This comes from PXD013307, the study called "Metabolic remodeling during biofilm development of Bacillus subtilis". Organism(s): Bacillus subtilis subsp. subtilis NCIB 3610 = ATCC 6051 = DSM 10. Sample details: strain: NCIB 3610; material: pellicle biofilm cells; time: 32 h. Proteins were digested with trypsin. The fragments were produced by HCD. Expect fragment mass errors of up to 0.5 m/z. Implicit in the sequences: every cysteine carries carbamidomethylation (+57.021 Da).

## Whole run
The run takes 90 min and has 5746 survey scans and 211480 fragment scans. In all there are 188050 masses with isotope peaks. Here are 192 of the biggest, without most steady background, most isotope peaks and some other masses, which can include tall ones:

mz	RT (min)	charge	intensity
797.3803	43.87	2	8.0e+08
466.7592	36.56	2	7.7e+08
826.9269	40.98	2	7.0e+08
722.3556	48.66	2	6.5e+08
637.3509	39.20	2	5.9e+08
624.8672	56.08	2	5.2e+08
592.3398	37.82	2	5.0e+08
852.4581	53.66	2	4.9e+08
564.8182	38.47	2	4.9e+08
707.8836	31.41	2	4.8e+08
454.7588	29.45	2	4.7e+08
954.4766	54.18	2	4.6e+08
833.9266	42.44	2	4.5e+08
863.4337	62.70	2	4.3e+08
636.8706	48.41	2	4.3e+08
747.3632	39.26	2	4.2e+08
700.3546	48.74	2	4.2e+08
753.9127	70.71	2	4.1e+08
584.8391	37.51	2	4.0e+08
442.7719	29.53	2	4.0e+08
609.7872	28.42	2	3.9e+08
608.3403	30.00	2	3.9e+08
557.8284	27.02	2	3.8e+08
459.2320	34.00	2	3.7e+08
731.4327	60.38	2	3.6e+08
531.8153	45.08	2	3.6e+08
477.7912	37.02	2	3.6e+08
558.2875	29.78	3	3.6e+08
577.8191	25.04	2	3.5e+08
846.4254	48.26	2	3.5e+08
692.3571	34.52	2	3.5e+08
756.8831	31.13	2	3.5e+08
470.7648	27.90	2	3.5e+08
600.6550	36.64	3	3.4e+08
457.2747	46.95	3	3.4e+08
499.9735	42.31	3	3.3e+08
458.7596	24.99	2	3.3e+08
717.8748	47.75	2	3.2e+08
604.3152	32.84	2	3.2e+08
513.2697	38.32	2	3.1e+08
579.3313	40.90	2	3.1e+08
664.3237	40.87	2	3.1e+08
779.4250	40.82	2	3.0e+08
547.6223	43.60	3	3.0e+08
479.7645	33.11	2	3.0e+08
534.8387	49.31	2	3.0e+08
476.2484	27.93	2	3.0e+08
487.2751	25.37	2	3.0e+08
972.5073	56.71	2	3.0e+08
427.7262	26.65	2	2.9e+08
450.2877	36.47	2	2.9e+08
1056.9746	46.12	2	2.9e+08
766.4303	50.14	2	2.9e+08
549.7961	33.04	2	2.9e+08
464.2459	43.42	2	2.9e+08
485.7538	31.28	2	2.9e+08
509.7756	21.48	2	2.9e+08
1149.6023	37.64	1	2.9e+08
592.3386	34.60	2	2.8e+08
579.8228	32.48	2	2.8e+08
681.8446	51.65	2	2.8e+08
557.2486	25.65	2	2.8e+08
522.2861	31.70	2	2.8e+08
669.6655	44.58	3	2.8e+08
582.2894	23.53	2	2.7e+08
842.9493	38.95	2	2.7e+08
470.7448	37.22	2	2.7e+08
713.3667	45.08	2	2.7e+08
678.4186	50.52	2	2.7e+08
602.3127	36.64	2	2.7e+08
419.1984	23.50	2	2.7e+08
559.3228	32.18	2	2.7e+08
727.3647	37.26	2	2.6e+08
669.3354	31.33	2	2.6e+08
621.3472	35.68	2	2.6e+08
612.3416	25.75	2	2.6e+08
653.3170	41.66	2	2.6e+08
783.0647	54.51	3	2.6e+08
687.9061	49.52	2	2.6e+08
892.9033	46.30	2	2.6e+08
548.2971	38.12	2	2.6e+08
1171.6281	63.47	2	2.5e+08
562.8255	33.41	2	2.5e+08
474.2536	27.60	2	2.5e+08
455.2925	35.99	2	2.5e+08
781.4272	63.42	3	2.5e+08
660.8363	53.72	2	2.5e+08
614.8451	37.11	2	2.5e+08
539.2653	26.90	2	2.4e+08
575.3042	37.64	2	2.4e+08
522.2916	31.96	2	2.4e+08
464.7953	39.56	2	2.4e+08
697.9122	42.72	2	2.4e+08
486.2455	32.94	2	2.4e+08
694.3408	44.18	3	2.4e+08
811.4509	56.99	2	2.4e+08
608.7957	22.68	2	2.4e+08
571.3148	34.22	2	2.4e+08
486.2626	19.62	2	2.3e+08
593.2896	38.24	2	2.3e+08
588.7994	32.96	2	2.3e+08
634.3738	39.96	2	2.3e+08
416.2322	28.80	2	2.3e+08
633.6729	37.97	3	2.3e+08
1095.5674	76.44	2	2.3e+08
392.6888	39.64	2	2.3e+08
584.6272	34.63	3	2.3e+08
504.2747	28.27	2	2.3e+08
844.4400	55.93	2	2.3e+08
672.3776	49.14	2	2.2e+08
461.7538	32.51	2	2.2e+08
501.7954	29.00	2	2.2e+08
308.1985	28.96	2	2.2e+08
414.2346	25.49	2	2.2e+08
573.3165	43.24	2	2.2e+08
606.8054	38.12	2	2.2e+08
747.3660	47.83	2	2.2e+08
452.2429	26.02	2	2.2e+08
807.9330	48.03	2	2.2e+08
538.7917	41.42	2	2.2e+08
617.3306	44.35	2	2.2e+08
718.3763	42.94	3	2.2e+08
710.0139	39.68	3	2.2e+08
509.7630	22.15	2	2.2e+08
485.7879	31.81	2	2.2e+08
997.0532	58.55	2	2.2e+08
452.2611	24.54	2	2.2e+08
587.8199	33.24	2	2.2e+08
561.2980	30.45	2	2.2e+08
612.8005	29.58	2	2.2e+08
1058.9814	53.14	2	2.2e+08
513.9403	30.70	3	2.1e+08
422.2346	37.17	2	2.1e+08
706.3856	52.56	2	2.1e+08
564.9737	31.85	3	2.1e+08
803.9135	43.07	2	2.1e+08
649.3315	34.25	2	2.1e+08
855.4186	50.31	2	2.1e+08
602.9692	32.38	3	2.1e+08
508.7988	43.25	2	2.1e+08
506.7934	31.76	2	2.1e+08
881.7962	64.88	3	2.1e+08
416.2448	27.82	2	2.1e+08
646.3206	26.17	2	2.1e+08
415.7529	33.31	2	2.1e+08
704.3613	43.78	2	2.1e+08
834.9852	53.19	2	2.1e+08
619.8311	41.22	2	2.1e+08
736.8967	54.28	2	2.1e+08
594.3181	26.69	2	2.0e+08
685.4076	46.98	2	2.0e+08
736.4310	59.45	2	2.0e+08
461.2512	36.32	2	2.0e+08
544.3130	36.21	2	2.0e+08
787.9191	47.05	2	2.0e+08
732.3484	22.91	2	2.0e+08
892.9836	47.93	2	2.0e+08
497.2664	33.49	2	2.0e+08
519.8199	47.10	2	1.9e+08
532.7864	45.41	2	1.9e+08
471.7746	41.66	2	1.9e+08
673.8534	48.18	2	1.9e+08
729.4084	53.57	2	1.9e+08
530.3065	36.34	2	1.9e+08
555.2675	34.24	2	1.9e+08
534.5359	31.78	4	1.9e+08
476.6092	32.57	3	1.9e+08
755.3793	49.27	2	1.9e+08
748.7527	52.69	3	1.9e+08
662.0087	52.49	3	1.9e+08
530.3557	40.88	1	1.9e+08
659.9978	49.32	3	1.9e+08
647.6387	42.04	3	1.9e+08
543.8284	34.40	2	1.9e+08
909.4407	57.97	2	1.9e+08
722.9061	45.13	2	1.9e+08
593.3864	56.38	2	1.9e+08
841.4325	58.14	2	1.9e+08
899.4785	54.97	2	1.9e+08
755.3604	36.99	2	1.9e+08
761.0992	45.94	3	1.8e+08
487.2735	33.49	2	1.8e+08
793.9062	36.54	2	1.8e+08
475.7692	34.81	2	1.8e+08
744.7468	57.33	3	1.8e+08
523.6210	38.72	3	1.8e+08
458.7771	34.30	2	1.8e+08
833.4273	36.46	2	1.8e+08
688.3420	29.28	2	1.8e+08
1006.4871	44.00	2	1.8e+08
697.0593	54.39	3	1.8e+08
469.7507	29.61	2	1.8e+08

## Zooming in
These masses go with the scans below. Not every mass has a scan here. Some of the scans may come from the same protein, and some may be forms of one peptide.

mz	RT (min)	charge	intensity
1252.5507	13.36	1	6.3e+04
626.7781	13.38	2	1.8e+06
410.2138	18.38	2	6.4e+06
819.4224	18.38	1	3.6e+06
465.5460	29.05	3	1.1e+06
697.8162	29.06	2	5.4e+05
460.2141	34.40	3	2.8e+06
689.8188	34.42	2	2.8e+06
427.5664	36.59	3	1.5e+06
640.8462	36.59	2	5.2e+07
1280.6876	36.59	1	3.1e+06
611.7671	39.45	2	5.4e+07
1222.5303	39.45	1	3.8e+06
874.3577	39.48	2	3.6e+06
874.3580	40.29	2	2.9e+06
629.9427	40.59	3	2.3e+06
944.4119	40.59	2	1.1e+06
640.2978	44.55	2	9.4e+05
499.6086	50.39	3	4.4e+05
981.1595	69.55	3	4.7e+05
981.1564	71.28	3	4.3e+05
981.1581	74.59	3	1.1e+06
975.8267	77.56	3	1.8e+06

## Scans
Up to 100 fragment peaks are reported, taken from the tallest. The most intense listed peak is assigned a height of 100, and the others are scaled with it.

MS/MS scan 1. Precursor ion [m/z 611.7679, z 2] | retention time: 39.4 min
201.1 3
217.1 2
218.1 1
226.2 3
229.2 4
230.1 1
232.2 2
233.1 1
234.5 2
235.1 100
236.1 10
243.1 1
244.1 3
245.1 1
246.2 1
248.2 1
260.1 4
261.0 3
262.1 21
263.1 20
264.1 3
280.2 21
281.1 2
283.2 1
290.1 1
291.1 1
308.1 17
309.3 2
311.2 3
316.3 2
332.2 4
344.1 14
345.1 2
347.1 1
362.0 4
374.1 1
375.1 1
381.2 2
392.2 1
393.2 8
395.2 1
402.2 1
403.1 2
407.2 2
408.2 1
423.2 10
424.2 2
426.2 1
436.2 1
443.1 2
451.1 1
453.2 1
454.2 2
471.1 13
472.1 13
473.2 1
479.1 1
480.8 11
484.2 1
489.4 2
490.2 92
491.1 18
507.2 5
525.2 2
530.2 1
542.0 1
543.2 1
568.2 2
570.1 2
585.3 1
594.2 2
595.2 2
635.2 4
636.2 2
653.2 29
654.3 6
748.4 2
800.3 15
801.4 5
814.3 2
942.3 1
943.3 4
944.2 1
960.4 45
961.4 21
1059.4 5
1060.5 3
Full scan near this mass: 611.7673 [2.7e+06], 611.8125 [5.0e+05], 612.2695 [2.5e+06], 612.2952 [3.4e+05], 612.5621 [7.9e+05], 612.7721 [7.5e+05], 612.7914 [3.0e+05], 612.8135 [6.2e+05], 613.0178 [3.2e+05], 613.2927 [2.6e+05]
Annotated peaks:
- 262.1: y2
- 393.2: y3
- 490.2: y4
- 653.2: y5
- 800.3: y6
- 960.4: y7
- 480.8: y7 2+
- 1059.4: y8
- 263.1: b2
- 423.2: b3
- 961.4: b7
- 244.1: y2-H2O
- 635.2: y5-H2O
- 235.1: a2
- 424.2: b3 13C
- 491.1: y4 13C
- 654.3: y5 13C
- 801.4: y6 13C
- 1060.5: y8 13C
ID: YVCFYPMDK
Assignment confidence: confident

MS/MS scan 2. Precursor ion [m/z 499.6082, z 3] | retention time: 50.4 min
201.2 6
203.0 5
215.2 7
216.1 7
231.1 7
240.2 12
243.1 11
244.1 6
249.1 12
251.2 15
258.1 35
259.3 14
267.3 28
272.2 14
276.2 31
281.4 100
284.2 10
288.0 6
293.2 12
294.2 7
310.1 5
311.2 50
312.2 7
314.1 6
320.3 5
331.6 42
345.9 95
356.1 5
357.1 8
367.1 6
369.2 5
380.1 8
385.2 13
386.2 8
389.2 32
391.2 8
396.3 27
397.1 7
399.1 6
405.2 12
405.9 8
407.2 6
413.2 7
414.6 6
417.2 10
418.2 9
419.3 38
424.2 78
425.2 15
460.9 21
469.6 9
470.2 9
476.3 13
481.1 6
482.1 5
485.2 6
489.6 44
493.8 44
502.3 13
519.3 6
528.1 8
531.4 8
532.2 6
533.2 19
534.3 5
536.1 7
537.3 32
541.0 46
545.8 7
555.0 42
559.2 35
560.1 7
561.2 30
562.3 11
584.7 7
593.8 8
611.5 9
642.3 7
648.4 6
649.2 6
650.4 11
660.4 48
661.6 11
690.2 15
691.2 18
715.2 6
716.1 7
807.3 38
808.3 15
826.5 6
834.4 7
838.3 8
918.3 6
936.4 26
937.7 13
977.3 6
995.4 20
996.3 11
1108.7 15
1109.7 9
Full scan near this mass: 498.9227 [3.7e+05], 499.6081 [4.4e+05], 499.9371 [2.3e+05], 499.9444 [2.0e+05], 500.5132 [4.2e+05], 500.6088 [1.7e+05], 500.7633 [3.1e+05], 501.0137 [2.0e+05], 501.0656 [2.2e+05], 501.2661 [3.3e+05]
Annotated peaks:
- 276.2: y2
- 389.2: y3
- 502.3: y4
- 559.2: y5
- 660.4: y6
- 807.3: y7
- 936.4: y8
- 537.3: y9 2+
- 593.8: y10 2+
- 650.4: y11 2+
- 311.2: b3
- 424.2: b4
- 561.2: b5
- 281.4: b5 2+
- 690.2: b6
- 345.9: b6 2+
- 419.3: b7 2+
- 469.6: b8 2+
- 995.4: b9
- 555.0: b10 2+
- 611.5: b11 2+
- 293.2: b3-H2O
- 407.2: b4-NH3
- 460.9: b8-H2O 2+
- 533.2: a5
- 493.8: precursor-H2O 3+
- 425.2: b4 13C
- 560.1: y5 13C
- 562.3: b5 13C
- 808.3: y7 13C
- 996.3: b9 13C
ID: QS[Dehydrated]IIHEFTGLLEK
Assignment confidence: fairly confident

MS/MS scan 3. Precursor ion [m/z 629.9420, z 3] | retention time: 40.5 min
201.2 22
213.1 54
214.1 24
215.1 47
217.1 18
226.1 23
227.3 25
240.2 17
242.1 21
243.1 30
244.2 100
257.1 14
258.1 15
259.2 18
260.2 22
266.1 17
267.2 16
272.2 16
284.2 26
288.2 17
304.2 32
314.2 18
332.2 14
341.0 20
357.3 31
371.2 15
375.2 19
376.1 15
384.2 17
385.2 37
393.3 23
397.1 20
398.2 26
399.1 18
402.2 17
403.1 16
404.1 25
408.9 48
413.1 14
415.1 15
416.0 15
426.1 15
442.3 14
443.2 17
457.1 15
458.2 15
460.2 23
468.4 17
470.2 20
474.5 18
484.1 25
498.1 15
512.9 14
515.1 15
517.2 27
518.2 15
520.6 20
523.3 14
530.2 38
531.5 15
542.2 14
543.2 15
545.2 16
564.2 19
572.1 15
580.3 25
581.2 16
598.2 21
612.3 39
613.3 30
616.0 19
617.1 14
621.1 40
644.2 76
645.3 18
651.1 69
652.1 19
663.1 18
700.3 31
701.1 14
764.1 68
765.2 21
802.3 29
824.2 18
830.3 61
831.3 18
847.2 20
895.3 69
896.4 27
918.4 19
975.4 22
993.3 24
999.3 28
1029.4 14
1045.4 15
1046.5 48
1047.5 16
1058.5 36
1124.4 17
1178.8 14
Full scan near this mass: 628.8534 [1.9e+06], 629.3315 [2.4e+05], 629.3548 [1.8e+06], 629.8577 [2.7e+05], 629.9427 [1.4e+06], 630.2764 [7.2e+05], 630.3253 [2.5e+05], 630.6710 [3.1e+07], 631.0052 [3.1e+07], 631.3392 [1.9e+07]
Annotated peaks:
- 304.2: y2
- 564.2: y4
- 651.1: y5
- 764.1: y6
- 895.3: y7
- 1058.5: y8
- 244.2: b2
- 530.2: b5
- 644.2: b6
- 830.3: b7
- 993.3: b8
- 1124.4: b9
- 226.1: b2-H2O
- 397.1: b4-H2O
- 415.1: b4 or y3-H2O
- 645.3: b6 13C
- 652.1: y5 13C
- 765.2: y6 13C
- 831.3: b7 13C
- 896.4: y7 13C
ID: RSGNDNWYMLSMEER
Assignment confidence: confident

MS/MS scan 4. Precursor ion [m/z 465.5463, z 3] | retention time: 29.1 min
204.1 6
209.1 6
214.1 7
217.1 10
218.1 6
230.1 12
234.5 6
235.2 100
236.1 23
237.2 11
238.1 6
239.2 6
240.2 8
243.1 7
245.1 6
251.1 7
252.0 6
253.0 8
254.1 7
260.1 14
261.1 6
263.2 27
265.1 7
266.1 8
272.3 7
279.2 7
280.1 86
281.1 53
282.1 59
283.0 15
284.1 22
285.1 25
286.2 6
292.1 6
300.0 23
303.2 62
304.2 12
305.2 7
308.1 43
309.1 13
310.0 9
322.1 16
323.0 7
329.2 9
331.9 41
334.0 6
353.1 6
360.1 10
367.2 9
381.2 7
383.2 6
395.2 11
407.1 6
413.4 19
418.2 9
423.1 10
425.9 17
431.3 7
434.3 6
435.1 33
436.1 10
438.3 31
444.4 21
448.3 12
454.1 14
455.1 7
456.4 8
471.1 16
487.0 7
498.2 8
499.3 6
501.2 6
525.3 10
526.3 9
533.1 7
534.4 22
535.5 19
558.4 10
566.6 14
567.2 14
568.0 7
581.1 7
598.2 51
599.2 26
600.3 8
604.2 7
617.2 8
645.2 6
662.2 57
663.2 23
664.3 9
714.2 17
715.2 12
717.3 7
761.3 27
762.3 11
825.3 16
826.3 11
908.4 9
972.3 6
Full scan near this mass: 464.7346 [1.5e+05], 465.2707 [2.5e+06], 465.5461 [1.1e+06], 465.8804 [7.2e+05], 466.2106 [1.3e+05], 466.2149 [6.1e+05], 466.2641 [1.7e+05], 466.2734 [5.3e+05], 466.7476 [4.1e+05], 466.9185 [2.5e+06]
Relative to scan 1, the neutral mass is about 172.10 Da heavier. The peaks in common include that scan's b2 and b3. Moved by the same mass, divided by the ion's charge: that scan's y4 to 662.2 (y5 here), y5 to 825.3 (y6 here), y6 to 972.3 (y7 here), y7 2+ to 566.6 (y8 2+ here).
Annotated peaks:
- 303.2: y2
- 418.2: y3
- 662.2: y5
- 331.9: y5 2+
- 825.3: y6
- 413.4: y6 2+
- 972.3: y7
- 566.6: y8 2+
- 263.2: b2
- 423.1: b3
- 367.2: b5 2+
- 245.1: b2-H2O
- 235.2: a2
- 395.2: a3
- 663.2: y5 13C
ID: YVCFYPM[Oxidation]DKR
Assignment confidence: confident

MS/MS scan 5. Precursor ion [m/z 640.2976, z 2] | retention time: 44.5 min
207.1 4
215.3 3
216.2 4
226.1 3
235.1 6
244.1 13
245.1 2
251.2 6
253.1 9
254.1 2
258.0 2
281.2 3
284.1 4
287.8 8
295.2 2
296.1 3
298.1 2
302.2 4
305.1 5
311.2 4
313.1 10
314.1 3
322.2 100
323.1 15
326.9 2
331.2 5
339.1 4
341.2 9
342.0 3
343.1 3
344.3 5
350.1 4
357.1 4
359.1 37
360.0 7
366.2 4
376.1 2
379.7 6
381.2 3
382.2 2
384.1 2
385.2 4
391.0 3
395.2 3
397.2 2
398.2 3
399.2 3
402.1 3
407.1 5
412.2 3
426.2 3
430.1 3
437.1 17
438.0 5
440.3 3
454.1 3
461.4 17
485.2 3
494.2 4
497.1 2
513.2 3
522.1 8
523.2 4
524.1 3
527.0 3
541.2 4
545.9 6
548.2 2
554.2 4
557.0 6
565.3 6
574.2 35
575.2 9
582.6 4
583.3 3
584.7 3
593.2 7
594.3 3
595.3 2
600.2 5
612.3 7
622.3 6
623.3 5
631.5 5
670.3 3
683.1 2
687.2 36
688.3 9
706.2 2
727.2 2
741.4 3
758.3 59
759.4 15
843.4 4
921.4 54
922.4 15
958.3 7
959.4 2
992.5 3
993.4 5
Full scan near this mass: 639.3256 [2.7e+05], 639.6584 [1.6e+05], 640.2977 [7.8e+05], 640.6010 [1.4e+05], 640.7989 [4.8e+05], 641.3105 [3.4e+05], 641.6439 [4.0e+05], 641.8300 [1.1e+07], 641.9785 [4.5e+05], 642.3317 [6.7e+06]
Annotated peaks:
- 322.2: y2
- 437.1: y3
- 574.2: y4
- 687.2: y5
- 758.3: y6
- 921.4: y7
- 461.4: y7 2+
- 359.1: b3
- 522.1: b4
- 593.2: b5
- 706.2: b6
- 843.4: b7
- 958.3: b8
- 305.1: y2-NH3
- 670.3: y5-NH3
- 341.2: b3-H2O
- 331.2: a3
- 494.2: a4
- 360.0: b3 13C
- 438.0: y3 13C
- 594.3: b5 13C
- 688.3: y5 13C
- 759.4: y6 13C
- 922.4: y7 13C
- 959.4: b8 13C
ID: DGWYALHDFR
Assignment confidence: confident

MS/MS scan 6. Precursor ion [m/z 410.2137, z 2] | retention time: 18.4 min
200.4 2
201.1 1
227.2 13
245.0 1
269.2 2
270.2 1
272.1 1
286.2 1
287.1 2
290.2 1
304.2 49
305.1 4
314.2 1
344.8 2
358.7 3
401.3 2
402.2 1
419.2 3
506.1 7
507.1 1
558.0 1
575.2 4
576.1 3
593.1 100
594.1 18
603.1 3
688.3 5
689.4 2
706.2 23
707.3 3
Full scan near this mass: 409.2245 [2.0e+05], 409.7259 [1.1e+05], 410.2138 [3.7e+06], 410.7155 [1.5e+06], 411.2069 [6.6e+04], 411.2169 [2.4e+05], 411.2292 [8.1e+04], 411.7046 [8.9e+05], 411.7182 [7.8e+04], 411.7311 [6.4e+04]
Annotated peaks:
- 304.2: y2
- 419.2: y3
- 506.1: y4
- 593.1: y5
- 706.2: y6
- 227.2: b2
- 287.1: y2-NH3
- 575.2: y5-H2O
- 688.3: y6-H2O
- 507.1: y4 13C
- 594.1: y5 13C
- 689.4: y6-H2O 13C
- 707.3: y6 13C
ID: LLSSDER
Assignment confidence: confident

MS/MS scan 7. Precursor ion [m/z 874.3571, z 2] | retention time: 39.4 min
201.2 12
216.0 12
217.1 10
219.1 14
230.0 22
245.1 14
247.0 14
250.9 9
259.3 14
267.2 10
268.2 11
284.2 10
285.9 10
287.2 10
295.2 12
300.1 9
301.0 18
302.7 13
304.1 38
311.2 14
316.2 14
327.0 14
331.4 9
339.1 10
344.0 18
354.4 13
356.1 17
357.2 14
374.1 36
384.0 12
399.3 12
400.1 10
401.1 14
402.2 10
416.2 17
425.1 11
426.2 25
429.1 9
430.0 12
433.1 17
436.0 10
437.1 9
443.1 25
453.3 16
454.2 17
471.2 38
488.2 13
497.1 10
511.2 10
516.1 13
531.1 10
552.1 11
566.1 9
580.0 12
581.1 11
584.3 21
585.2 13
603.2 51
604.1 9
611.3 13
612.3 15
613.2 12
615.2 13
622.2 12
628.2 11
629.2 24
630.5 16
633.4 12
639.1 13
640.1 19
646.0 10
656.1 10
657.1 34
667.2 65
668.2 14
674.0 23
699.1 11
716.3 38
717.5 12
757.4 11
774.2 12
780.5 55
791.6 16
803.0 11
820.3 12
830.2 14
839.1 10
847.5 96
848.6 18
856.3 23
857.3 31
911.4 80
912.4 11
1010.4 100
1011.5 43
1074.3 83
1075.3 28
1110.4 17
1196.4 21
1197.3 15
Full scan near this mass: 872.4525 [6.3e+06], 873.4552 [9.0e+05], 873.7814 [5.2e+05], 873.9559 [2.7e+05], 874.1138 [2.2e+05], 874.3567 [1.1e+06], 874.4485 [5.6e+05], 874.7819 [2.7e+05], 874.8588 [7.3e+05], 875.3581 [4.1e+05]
Annotated peaks:
- 304.1: y2
- 433.1: y3
- 667.2: y5
- 780.5: y6
- 911.4: y7
- 1074.3: y8
- 374.1: b4
- 488.2: b5
- 674.0: b6
- 416.2: y3-NH3
- 356.1: b4-H2O
- 471.2: b5-NH3
- 656.1: b6-H2O
- 657.1: b6-NH3
- 820.3: b7-NH3
- 668.2: y5 13C
- 912.4: y7 13C
- 1075.3: y8 13C
ID: SGNDNWYMLSM[Oxidation]EER
Assignment confidence: confident

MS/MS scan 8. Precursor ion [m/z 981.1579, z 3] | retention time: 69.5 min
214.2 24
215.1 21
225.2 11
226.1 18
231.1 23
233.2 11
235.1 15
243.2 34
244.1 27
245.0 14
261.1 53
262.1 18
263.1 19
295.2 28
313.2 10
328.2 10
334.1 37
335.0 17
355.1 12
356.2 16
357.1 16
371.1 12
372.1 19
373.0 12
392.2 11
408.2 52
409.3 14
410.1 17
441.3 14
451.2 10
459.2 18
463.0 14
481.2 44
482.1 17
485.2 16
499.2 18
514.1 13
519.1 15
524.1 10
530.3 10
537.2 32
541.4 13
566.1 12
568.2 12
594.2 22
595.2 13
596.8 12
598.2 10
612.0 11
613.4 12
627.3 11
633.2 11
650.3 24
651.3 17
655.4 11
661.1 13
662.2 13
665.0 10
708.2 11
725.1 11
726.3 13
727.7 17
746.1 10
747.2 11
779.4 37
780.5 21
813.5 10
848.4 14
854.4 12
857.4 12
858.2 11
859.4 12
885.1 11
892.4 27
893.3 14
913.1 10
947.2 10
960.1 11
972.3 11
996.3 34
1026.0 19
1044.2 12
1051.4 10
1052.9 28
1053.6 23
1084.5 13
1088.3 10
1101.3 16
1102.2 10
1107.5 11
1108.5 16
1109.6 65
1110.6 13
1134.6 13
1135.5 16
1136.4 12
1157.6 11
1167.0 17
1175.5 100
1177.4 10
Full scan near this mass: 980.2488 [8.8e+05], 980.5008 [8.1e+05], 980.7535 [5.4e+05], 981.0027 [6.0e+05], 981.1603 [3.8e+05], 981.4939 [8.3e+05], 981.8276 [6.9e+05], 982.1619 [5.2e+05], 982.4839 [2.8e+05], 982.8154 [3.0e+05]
Annotated peaks:
- 261.1: y2
- 408.2: y3
- 537.2: y4
- 650.3: y5
- 779.4: y6
- 892.4: y7
- 1134.6: y9
- 996.3: y16 2+
- 334.1: b3
- 481.2: b4
- 594.2: b5
- 1107.5: b9
- 243.2: y2-H2O
- 409.3: y3 13C
- 482.1: b4 13C
- 780.5: y6 13C
- 893.3: y7 13C
ID: ADFM[Oxidation]LMILRPTMEELNQIELEFNK
Assignment confidence: confident

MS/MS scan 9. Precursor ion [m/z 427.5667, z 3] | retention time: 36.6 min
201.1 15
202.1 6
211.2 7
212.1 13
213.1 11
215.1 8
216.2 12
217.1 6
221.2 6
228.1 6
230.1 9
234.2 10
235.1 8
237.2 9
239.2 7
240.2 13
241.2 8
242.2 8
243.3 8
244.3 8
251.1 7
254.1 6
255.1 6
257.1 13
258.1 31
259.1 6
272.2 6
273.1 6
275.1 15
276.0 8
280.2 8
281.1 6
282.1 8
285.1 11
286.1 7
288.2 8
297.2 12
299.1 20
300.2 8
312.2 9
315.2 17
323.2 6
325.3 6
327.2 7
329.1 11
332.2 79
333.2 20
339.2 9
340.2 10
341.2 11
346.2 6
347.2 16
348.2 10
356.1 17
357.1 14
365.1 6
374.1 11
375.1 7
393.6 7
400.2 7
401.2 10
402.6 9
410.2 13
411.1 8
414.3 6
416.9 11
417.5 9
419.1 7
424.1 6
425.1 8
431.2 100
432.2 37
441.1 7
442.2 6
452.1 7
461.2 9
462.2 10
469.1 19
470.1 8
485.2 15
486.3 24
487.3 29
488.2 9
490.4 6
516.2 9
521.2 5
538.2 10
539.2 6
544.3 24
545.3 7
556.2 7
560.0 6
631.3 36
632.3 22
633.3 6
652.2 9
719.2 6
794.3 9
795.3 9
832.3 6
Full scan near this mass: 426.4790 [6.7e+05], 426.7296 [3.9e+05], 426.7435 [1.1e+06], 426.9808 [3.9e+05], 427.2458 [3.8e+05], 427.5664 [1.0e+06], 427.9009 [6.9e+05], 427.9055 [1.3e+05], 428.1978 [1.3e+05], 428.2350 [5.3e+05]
Annotated peaks:
- 275.1: y2
- 332.2: y3
- 431.2: y4
- 544.3: y5
- 631.3: y6
- 794.3: y7
- 374.1: b4
- 487.3: b5
- 257.1: y2-H2O
- 258.1: y2-NH3
- 255.1: b3-H2O
- 356.1: b4-H2O
- 432.2: y4 13C
- 488.2: b5 13C
- 545.3: y5 13C
ID: GSQTLYSIVGQK
Assignment confidence: confident

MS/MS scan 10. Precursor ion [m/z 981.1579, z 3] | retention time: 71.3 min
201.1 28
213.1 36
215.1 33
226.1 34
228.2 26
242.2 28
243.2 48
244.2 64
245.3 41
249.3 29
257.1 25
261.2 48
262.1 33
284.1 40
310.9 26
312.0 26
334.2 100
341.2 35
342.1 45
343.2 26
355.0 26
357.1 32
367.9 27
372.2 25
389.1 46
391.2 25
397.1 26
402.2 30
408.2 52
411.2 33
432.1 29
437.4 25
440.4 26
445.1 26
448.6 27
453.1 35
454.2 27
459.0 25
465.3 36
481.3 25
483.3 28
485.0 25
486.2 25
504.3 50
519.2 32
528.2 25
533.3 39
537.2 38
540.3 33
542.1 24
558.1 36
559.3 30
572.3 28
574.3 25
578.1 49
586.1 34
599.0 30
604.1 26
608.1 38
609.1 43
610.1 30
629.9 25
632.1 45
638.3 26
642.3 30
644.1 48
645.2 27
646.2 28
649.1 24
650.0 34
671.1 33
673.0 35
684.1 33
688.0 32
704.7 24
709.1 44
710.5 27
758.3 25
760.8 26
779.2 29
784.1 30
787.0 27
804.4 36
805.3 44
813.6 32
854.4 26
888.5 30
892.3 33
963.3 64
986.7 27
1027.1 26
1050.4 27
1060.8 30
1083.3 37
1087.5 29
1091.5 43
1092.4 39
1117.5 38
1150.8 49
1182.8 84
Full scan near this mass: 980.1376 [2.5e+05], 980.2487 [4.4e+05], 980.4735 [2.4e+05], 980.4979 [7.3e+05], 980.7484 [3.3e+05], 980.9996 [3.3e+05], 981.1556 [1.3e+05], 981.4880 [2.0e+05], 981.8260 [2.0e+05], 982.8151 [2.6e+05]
Same precursor as scan 8, but 2 min later. A modification may sit on another residue here, which would move the fragments between the two sites. The peaks in common include that scan's b3, y2, y3, y4, y5, y6 and y7.
Annotated peaks:
- 261.2: y2
- 408.2: y3
- 537.2: y4
- 650.0: y5
- 779.2: y6
- 892.3: y7
- 1060.8: y17 2+
- 1182.8: y19 2+
- 334.2: b3
- 465.3: b4
- 578.1: b5
- 709.1: b6
- 1091.5: b9
- 391.2: y3-NH3
ID: ADFMLMILRPTM[Oxidation]EELNQIELEFNK
Assignment confidence: confident

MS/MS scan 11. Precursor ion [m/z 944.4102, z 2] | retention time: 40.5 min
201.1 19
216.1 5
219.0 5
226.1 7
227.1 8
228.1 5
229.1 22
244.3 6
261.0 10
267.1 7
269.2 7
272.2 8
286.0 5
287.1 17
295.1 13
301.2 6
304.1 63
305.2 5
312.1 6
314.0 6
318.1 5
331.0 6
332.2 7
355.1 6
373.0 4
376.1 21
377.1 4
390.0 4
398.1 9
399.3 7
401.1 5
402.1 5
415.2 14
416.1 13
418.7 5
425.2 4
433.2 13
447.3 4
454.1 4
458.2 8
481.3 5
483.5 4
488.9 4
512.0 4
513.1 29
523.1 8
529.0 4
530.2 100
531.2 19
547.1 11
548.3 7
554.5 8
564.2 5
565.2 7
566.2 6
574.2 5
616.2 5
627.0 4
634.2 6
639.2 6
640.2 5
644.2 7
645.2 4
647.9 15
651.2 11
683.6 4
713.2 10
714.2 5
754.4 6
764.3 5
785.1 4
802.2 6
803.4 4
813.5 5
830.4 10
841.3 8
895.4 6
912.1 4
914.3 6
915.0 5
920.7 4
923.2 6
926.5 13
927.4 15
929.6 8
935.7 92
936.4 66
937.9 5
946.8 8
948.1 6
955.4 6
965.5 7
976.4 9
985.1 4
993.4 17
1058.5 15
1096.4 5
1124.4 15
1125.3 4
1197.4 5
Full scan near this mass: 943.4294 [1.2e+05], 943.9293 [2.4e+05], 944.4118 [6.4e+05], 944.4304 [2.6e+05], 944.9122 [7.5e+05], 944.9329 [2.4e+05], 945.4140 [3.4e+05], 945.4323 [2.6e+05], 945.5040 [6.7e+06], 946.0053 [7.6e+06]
Same neutral mass as scan 3, at another charge and at about the same time. Shared peaks include scan 3's b8, b9, y2, y4, y5, y6, y7 and y8.
Annotated peaks:
- 304.1: y2
- 433.2: y3
- 564.2: y4
- 651.2: y5
- 764.3: y6
- 895.4: y7
- 1058.5: y8
- 301.2: b3
- 415.2: b4
- 530.2: b5
- 644.2: b6
- 830.4: b7
- 993.4: b8
- 1124.4: b9
- 287.1: y2-NH3
- 226.1: b2-H2O
- 227.1: b2-NH3
- 398.1: b4-NH3
- 513.1: b5-NH3
- 976.4: b8-NH3
- 216.1: a2
- 616.2: a6
- 965.5: a8
- 935.7: precursor-H2O 2+
- 936.4: precursor-NH3 2+
- 531.2: b5 13C
- 1125.3: b9 13C
ID: RSGNDNWYMLSMEER
Assignment confidence: confident

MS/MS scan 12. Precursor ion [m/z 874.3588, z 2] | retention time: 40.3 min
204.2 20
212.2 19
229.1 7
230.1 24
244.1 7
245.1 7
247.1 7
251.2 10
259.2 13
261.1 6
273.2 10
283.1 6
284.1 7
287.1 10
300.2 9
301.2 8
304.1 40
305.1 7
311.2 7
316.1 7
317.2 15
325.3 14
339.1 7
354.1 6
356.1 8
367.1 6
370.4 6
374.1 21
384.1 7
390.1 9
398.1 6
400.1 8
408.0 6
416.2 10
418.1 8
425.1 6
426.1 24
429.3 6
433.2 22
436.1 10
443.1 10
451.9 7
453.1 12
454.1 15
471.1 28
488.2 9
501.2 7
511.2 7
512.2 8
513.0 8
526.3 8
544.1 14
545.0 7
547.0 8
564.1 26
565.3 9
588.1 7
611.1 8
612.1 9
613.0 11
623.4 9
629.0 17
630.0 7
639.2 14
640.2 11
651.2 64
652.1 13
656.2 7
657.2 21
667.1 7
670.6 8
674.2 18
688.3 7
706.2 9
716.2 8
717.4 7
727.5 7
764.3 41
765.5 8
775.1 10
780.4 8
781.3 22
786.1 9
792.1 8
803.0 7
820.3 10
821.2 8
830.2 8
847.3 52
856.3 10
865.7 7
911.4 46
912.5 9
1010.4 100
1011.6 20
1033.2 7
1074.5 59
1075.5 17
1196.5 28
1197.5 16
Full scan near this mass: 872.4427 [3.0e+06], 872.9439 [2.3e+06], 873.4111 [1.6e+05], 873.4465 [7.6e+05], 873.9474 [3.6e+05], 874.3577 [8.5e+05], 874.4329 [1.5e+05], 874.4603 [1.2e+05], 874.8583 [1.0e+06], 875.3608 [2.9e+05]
The same precursor as scan 7. A modification may sit on another residue here, which would move the fragments between the two sites. Shared peaks include scan 7's b4, b5, b6, y2, y3, y7 and y8.
Annotated peaks:
- 304.1: y2
- 433.2: y3
- 564.1: y4
- 651.2: y5
- 764.3: y6
- 911.4: y7
- 1074.5: y8
- 259.2: b3
- 374.1: b4
- 488.2: b5
- 674.2: b6
- 287.1: y2-NH3
- 356.1: b4-H2O
- 471.1: b5-NH3
- 656.2: b6-H2O
- 657.2: b6-NH3
- 820.3: b7-NH3
- 565.3: y4 13C
- 652.1: y5 13C
- 765.5: y6 13C
- 912.5: y7 13C
- 1075.5: y8 13C
ID: SGNDNWYM[Oxidation]LSMEER
Assignment confidence: confident

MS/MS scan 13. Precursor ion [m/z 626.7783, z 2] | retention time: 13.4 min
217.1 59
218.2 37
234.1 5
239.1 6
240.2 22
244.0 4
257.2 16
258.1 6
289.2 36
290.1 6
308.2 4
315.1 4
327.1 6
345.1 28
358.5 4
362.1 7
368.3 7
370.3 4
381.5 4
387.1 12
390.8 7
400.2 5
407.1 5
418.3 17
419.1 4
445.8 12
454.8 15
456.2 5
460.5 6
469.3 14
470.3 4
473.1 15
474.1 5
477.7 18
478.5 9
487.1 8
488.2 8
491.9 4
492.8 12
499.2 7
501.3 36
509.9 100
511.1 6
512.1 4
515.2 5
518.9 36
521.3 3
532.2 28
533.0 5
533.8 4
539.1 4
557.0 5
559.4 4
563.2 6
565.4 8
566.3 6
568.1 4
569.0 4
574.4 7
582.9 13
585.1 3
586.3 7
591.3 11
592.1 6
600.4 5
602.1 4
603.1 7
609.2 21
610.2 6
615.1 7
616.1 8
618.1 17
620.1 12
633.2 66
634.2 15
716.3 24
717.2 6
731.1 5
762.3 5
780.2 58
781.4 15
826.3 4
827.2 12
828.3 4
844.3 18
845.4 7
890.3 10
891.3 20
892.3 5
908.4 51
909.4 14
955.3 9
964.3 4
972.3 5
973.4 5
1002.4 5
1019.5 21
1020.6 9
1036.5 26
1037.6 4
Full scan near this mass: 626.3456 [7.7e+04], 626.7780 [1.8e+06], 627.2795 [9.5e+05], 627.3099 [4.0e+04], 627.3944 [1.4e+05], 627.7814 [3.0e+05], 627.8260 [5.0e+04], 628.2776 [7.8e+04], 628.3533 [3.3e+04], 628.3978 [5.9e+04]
Annotated peaks:
- 289.2: y3
- 418.3: y4
- 532.2: y5
- 633.2: y6
- 780.2: y7
- 908.4: y8
- 454.8: y8 2+
- 1036.5: y9
- 518.9: y9 2+
- 217.1: b2
- 345.1: b3
- 473.1: b4
- 620.1: b5
- 964.3: b8
- 400.2: y4-H2O
- 515.2: y5-NH3
- 762.3: y7-H2O
- 890.3: y8-H2O
- 891.3: y8-NH3
- 509.9: y9-H2O 2+
- 327.1: b3-H2O
- 456.2: b4-NH3
- 603.1: b5-NH3
- 419.1: y4 13C
- 474.1: b4 13C
- 533.0: y5 13C
- 634.2: y6 13C
- 781.4: y7 13C
- 892.3: y8-NH3 13C
- 909.4: y8 13C
- 1037.6: y9 13C
ID: SEQQM[Oxidation]TNEAAK
Assignment confidence: confident

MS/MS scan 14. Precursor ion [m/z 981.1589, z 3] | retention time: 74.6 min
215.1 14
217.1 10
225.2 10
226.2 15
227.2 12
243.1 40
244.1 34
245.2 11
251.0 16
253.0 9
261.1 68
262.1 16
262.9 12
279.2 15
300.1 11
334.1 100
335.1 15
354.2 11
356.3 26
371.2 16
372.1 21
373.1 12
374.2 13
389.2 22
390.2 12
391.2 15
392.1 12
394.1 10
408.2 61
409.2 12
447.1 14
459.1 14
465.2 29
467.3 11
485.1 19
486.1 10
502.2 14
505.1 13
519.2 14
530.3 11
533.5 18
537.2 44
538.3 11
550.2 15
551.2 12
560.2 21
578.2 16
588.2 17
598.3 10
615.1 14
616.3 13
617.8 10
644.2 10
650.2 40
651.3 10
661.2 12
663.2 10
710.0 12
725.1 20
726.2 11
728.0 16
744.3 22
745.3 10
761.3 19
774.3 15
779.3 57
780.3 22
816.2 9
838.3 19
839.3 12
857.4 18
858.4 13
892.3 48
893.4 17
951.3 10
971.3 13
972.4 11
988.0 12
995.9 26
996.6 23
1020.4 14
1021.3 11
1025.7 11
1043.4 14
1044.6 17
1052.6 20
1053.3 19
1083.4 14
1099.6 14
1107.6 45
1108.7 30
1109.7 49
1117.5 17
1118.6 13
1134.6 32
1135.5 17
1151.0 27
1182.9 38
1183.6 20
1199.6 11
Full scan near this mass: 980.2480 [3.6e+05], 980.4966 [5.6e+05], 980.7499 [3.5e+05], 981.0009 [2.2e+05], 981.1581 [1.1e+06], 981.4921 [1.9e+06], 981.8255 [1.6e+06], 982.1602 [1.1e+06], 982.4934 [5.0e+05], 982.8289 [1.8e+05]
Same precursor as scan 8, but 5 min later. A modification may sit on another residue here, which would move the fragments between the two sites. Shared peaks include scan 8's y2, y3, y4, y5, y6, y7, y9 and y16 2+.
Annotated peaks:
- 261.1: y2
- 408.2: y3
- 537.2: y4
- 650.2: y5
- 779.3: y6
- 892.3: y7
- 1134.6: y9
- 995.9: y16 2+
- 1052.6: y17 2+
- 1182.9: y19 2+
- 334.1: b3
- 465.2: b4
- 578.2: b5
- 838.3: b7
- 1107.6: b9
- 1025.7: b17 2+
- 243.1: y2-H2O
- 391.2: y3-NH3
- 519.2: y4-H2O
- 447.1: b4-H2O
- 560.2: b5-H2O
- 409.2: y3 13C
- 538.3: y4 13C
- 651.3: y5 13C
- 780.3: y6 13C
- 839.3: b7 13C
- 893.4: y7 13C
- 1108.7: b9 13C
- 1135.5: y9 13C
ID: ADFMLM[Oxidation]ILRPTMEELNQIELEFNK
Assignment confidence: confident

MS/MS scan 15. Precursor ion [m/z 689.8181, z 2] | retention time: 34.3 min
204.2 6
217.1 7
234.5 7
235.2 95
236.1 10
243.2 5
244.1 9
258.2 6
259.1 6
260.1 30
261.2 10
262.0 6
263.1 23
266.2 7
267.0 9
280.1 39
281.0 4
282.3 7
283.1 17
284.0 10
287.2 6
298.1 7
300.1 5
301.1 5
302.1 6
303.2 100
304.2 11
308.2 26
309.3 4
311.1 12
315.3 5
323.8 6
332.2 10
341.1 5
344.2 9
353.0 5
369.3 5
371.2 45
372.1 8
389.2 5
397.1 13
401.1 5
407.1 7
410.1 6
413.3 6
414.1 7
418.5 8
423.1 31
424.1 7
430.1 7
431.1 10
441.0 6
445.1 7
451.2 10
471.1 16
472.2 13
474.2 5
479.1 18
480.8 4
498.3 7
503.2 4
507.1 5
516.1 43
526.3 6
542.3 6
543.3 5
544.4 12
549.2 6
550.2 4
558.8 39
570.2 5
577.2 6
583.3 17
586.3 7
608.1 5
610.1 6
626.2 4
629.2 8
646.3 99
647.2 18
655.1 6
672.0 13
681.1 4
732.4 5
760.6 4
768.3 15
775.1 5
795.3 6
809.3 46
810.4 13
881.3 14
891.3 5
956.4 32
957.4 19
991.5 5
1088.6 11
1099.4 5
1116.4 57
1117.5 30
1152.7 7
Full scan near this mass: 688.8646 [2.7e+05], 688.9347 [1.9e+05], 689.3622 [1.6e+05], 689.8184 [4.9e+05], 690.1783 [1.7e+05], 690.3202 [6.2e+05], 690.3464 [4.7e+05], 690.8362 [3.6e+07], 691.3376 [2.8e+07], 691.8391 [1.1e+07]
Compared with scan 4, this peptide measures about 16.00 Da lighter. Recurring here: that scan's b2, b3 and y2. Moved by the same mass, divided by the ion's charge: that scan's y5 to 646.3, y6 to 809.3, y7 to 956.4, y8 2+ to 558.8.
Annotated peaks:
- 303.2: y2
- 549.2: y4
- 646.3: y5
- 809.3: y6
- 956.4: y7
- 1116.4: y8
- 558.8: y8 2+
- 263.1: b2
- 423.1: b3
- 570.2: b4
- 401.1: y3-NH3
- 235.2: a2
- 542.3: a4
- 424.1: b3 13C
- 647.2: y5 13C
- 810.4: y6 13C
- 957.4: y7 13C
- 1117.5: y8 13C
ID: YVCFYPMDKR
Assignment confidence: confident

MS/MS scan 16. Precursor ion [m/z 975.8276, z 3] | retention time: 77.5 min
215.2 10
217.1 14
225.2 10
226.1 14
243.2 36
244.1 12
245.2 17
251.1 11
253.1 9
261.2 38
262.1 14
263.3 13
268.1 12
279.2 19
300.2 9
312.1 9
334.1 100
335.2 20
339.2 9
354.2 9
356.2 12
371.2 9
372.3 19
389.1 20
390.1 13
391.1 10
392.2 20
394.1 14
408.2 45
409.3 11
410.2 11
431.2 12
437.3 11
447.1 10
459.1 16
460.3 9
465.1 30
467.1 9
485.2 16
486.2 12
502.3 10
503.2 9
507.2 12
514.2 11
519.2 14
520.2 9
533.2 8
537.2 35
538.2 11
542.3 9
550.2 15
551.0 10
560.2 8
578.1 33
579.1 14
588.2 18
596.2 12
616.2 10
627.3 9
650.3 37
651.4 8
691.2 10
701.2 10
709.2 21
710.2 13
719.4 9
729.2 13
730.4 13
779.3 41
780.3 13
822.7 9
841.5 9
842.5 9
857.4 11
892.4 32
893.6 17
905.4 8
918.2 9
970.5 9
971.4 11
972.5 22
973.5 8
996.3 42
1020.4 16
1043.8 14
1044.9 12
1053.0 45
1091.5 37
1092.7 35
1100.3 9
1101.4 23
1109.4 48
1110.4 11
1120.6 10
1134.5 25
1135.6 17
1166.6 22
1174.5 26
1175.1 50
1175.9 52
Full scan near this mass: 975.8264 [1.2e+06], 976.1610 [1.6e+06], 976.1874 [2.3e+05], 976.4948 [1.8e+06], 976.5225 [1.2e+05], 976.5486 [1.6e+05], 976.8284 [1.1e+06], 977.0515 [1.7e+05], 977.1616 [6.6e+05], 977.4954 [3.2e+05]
Relative to scan 8, this peptide measures about 15.99 Da lighter. The peaks in common include scan 8's y2, y3, y4, y5, y6, y7, y9 and y16 2+. Moved by the same mass: scan 8's b4 to 465.1, b5 to 578.1, b9 to 1091.5.
Annotated peaks:
- 261.2: y2
- 408.2: y3
- 537.2: y4
- 650.3: y5
- 779.3: y6
- 892.4: y7
- 1020.4: y8
- 1134.5: y9
- 918.2: y15 2+
- 996.3: y16 2+
- 1053.0: y17 2+
- 1109.4: y18 2+
- 1174.5: y19 2+
- 334.1: b3
- 465.1: b4
- 578.1: b5
- 709.2: b6
- 1091.5: b9
- 243.2: y2-H2O
- 519.2: y4-H2O
- 447.1: b4-H2O
- 560.2: b5-H2O
- 691.2: b6-H2O
- 409.3: y3 13C
- 538.2: y4 13C
- 579.1: b5 13C
- 651.4: y5 13C
- 780.3: y6 13C
- 893.6: y7 13C
- 1135.6: y9 13C
ID: ADFMLMILRPTMEELNQIELEFNK
Assignment confidence: confident

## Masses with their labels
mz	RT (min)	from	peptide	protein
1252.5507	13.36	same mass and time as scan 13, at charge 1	SEQQM[Oxidation]TNEAAK	chdC
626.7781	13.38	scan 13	SEQQM[Oxidation]TNEAAK	chdC
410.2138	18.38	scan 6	LLSSDER	chdC
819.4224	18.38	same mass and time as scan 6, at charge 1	LLSSDER	chdC
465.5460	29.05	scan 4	YVCFYPM[Oxidation]DKR	chdC
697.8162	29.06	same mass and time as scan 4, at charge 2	YVCFYPM[Oxidation]DKR	chdC
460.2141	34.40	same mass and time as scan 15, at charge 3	YVCFYPMDKR	chdC
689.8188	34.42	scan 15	YVCFYPMDKR	chdC
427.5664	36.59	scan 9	GSQTLYSIVGQK	chdC
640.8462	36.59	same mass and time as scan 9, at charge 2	GSQTLYSIVGQK	chdC
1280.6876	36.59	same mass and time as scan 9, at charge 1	GSQTLYSIVGQK	chdC
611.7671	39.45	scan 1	YVCFYPMDK	chdC
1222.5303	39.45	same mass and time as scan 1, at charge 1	YVCFYPMDK	chdC
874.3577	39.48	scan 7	SGNDNWYMLSM[Oxidation]EER	chdC
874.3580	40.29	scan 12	SGNDNWYM[Oxidation]LSMEER	chdC
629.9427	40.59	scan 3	RSGNDNWYMLSMEER	chdC
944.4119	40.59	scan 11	RSGNDNWYMLSMEER	chdC
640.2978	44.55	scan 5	DGWYALHDFR	chdC
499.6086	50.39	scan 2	QS[Dehydrated]IIHEFTGLLEK	chdC
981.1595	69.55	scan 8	ADFM[Oxidation]LMILRPTMEELNQIELEFNK	chdC
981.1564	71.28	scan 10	ADFMLMILRPTM[Oxidation]EELNQIELEFNK	chdC
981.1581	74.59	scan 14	ADFMLM[Oxidation]ILRPTMEELNQIELEFNK	chdC
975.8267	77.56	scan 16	ADFMLMILRPTMEELNQIELEFNK	chdC

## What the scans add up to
- Scans 1, 2, 3, 4, 5, 6, 7, 8, 9, 10, 11, 12, 13, 14, 15 and 16: 10 peptides of Coproheme decarboxylase (chdC, P39645). These scans cover residues 2-12, 15-24, 33-52, 62-97 and 146-170 of its 254 residues.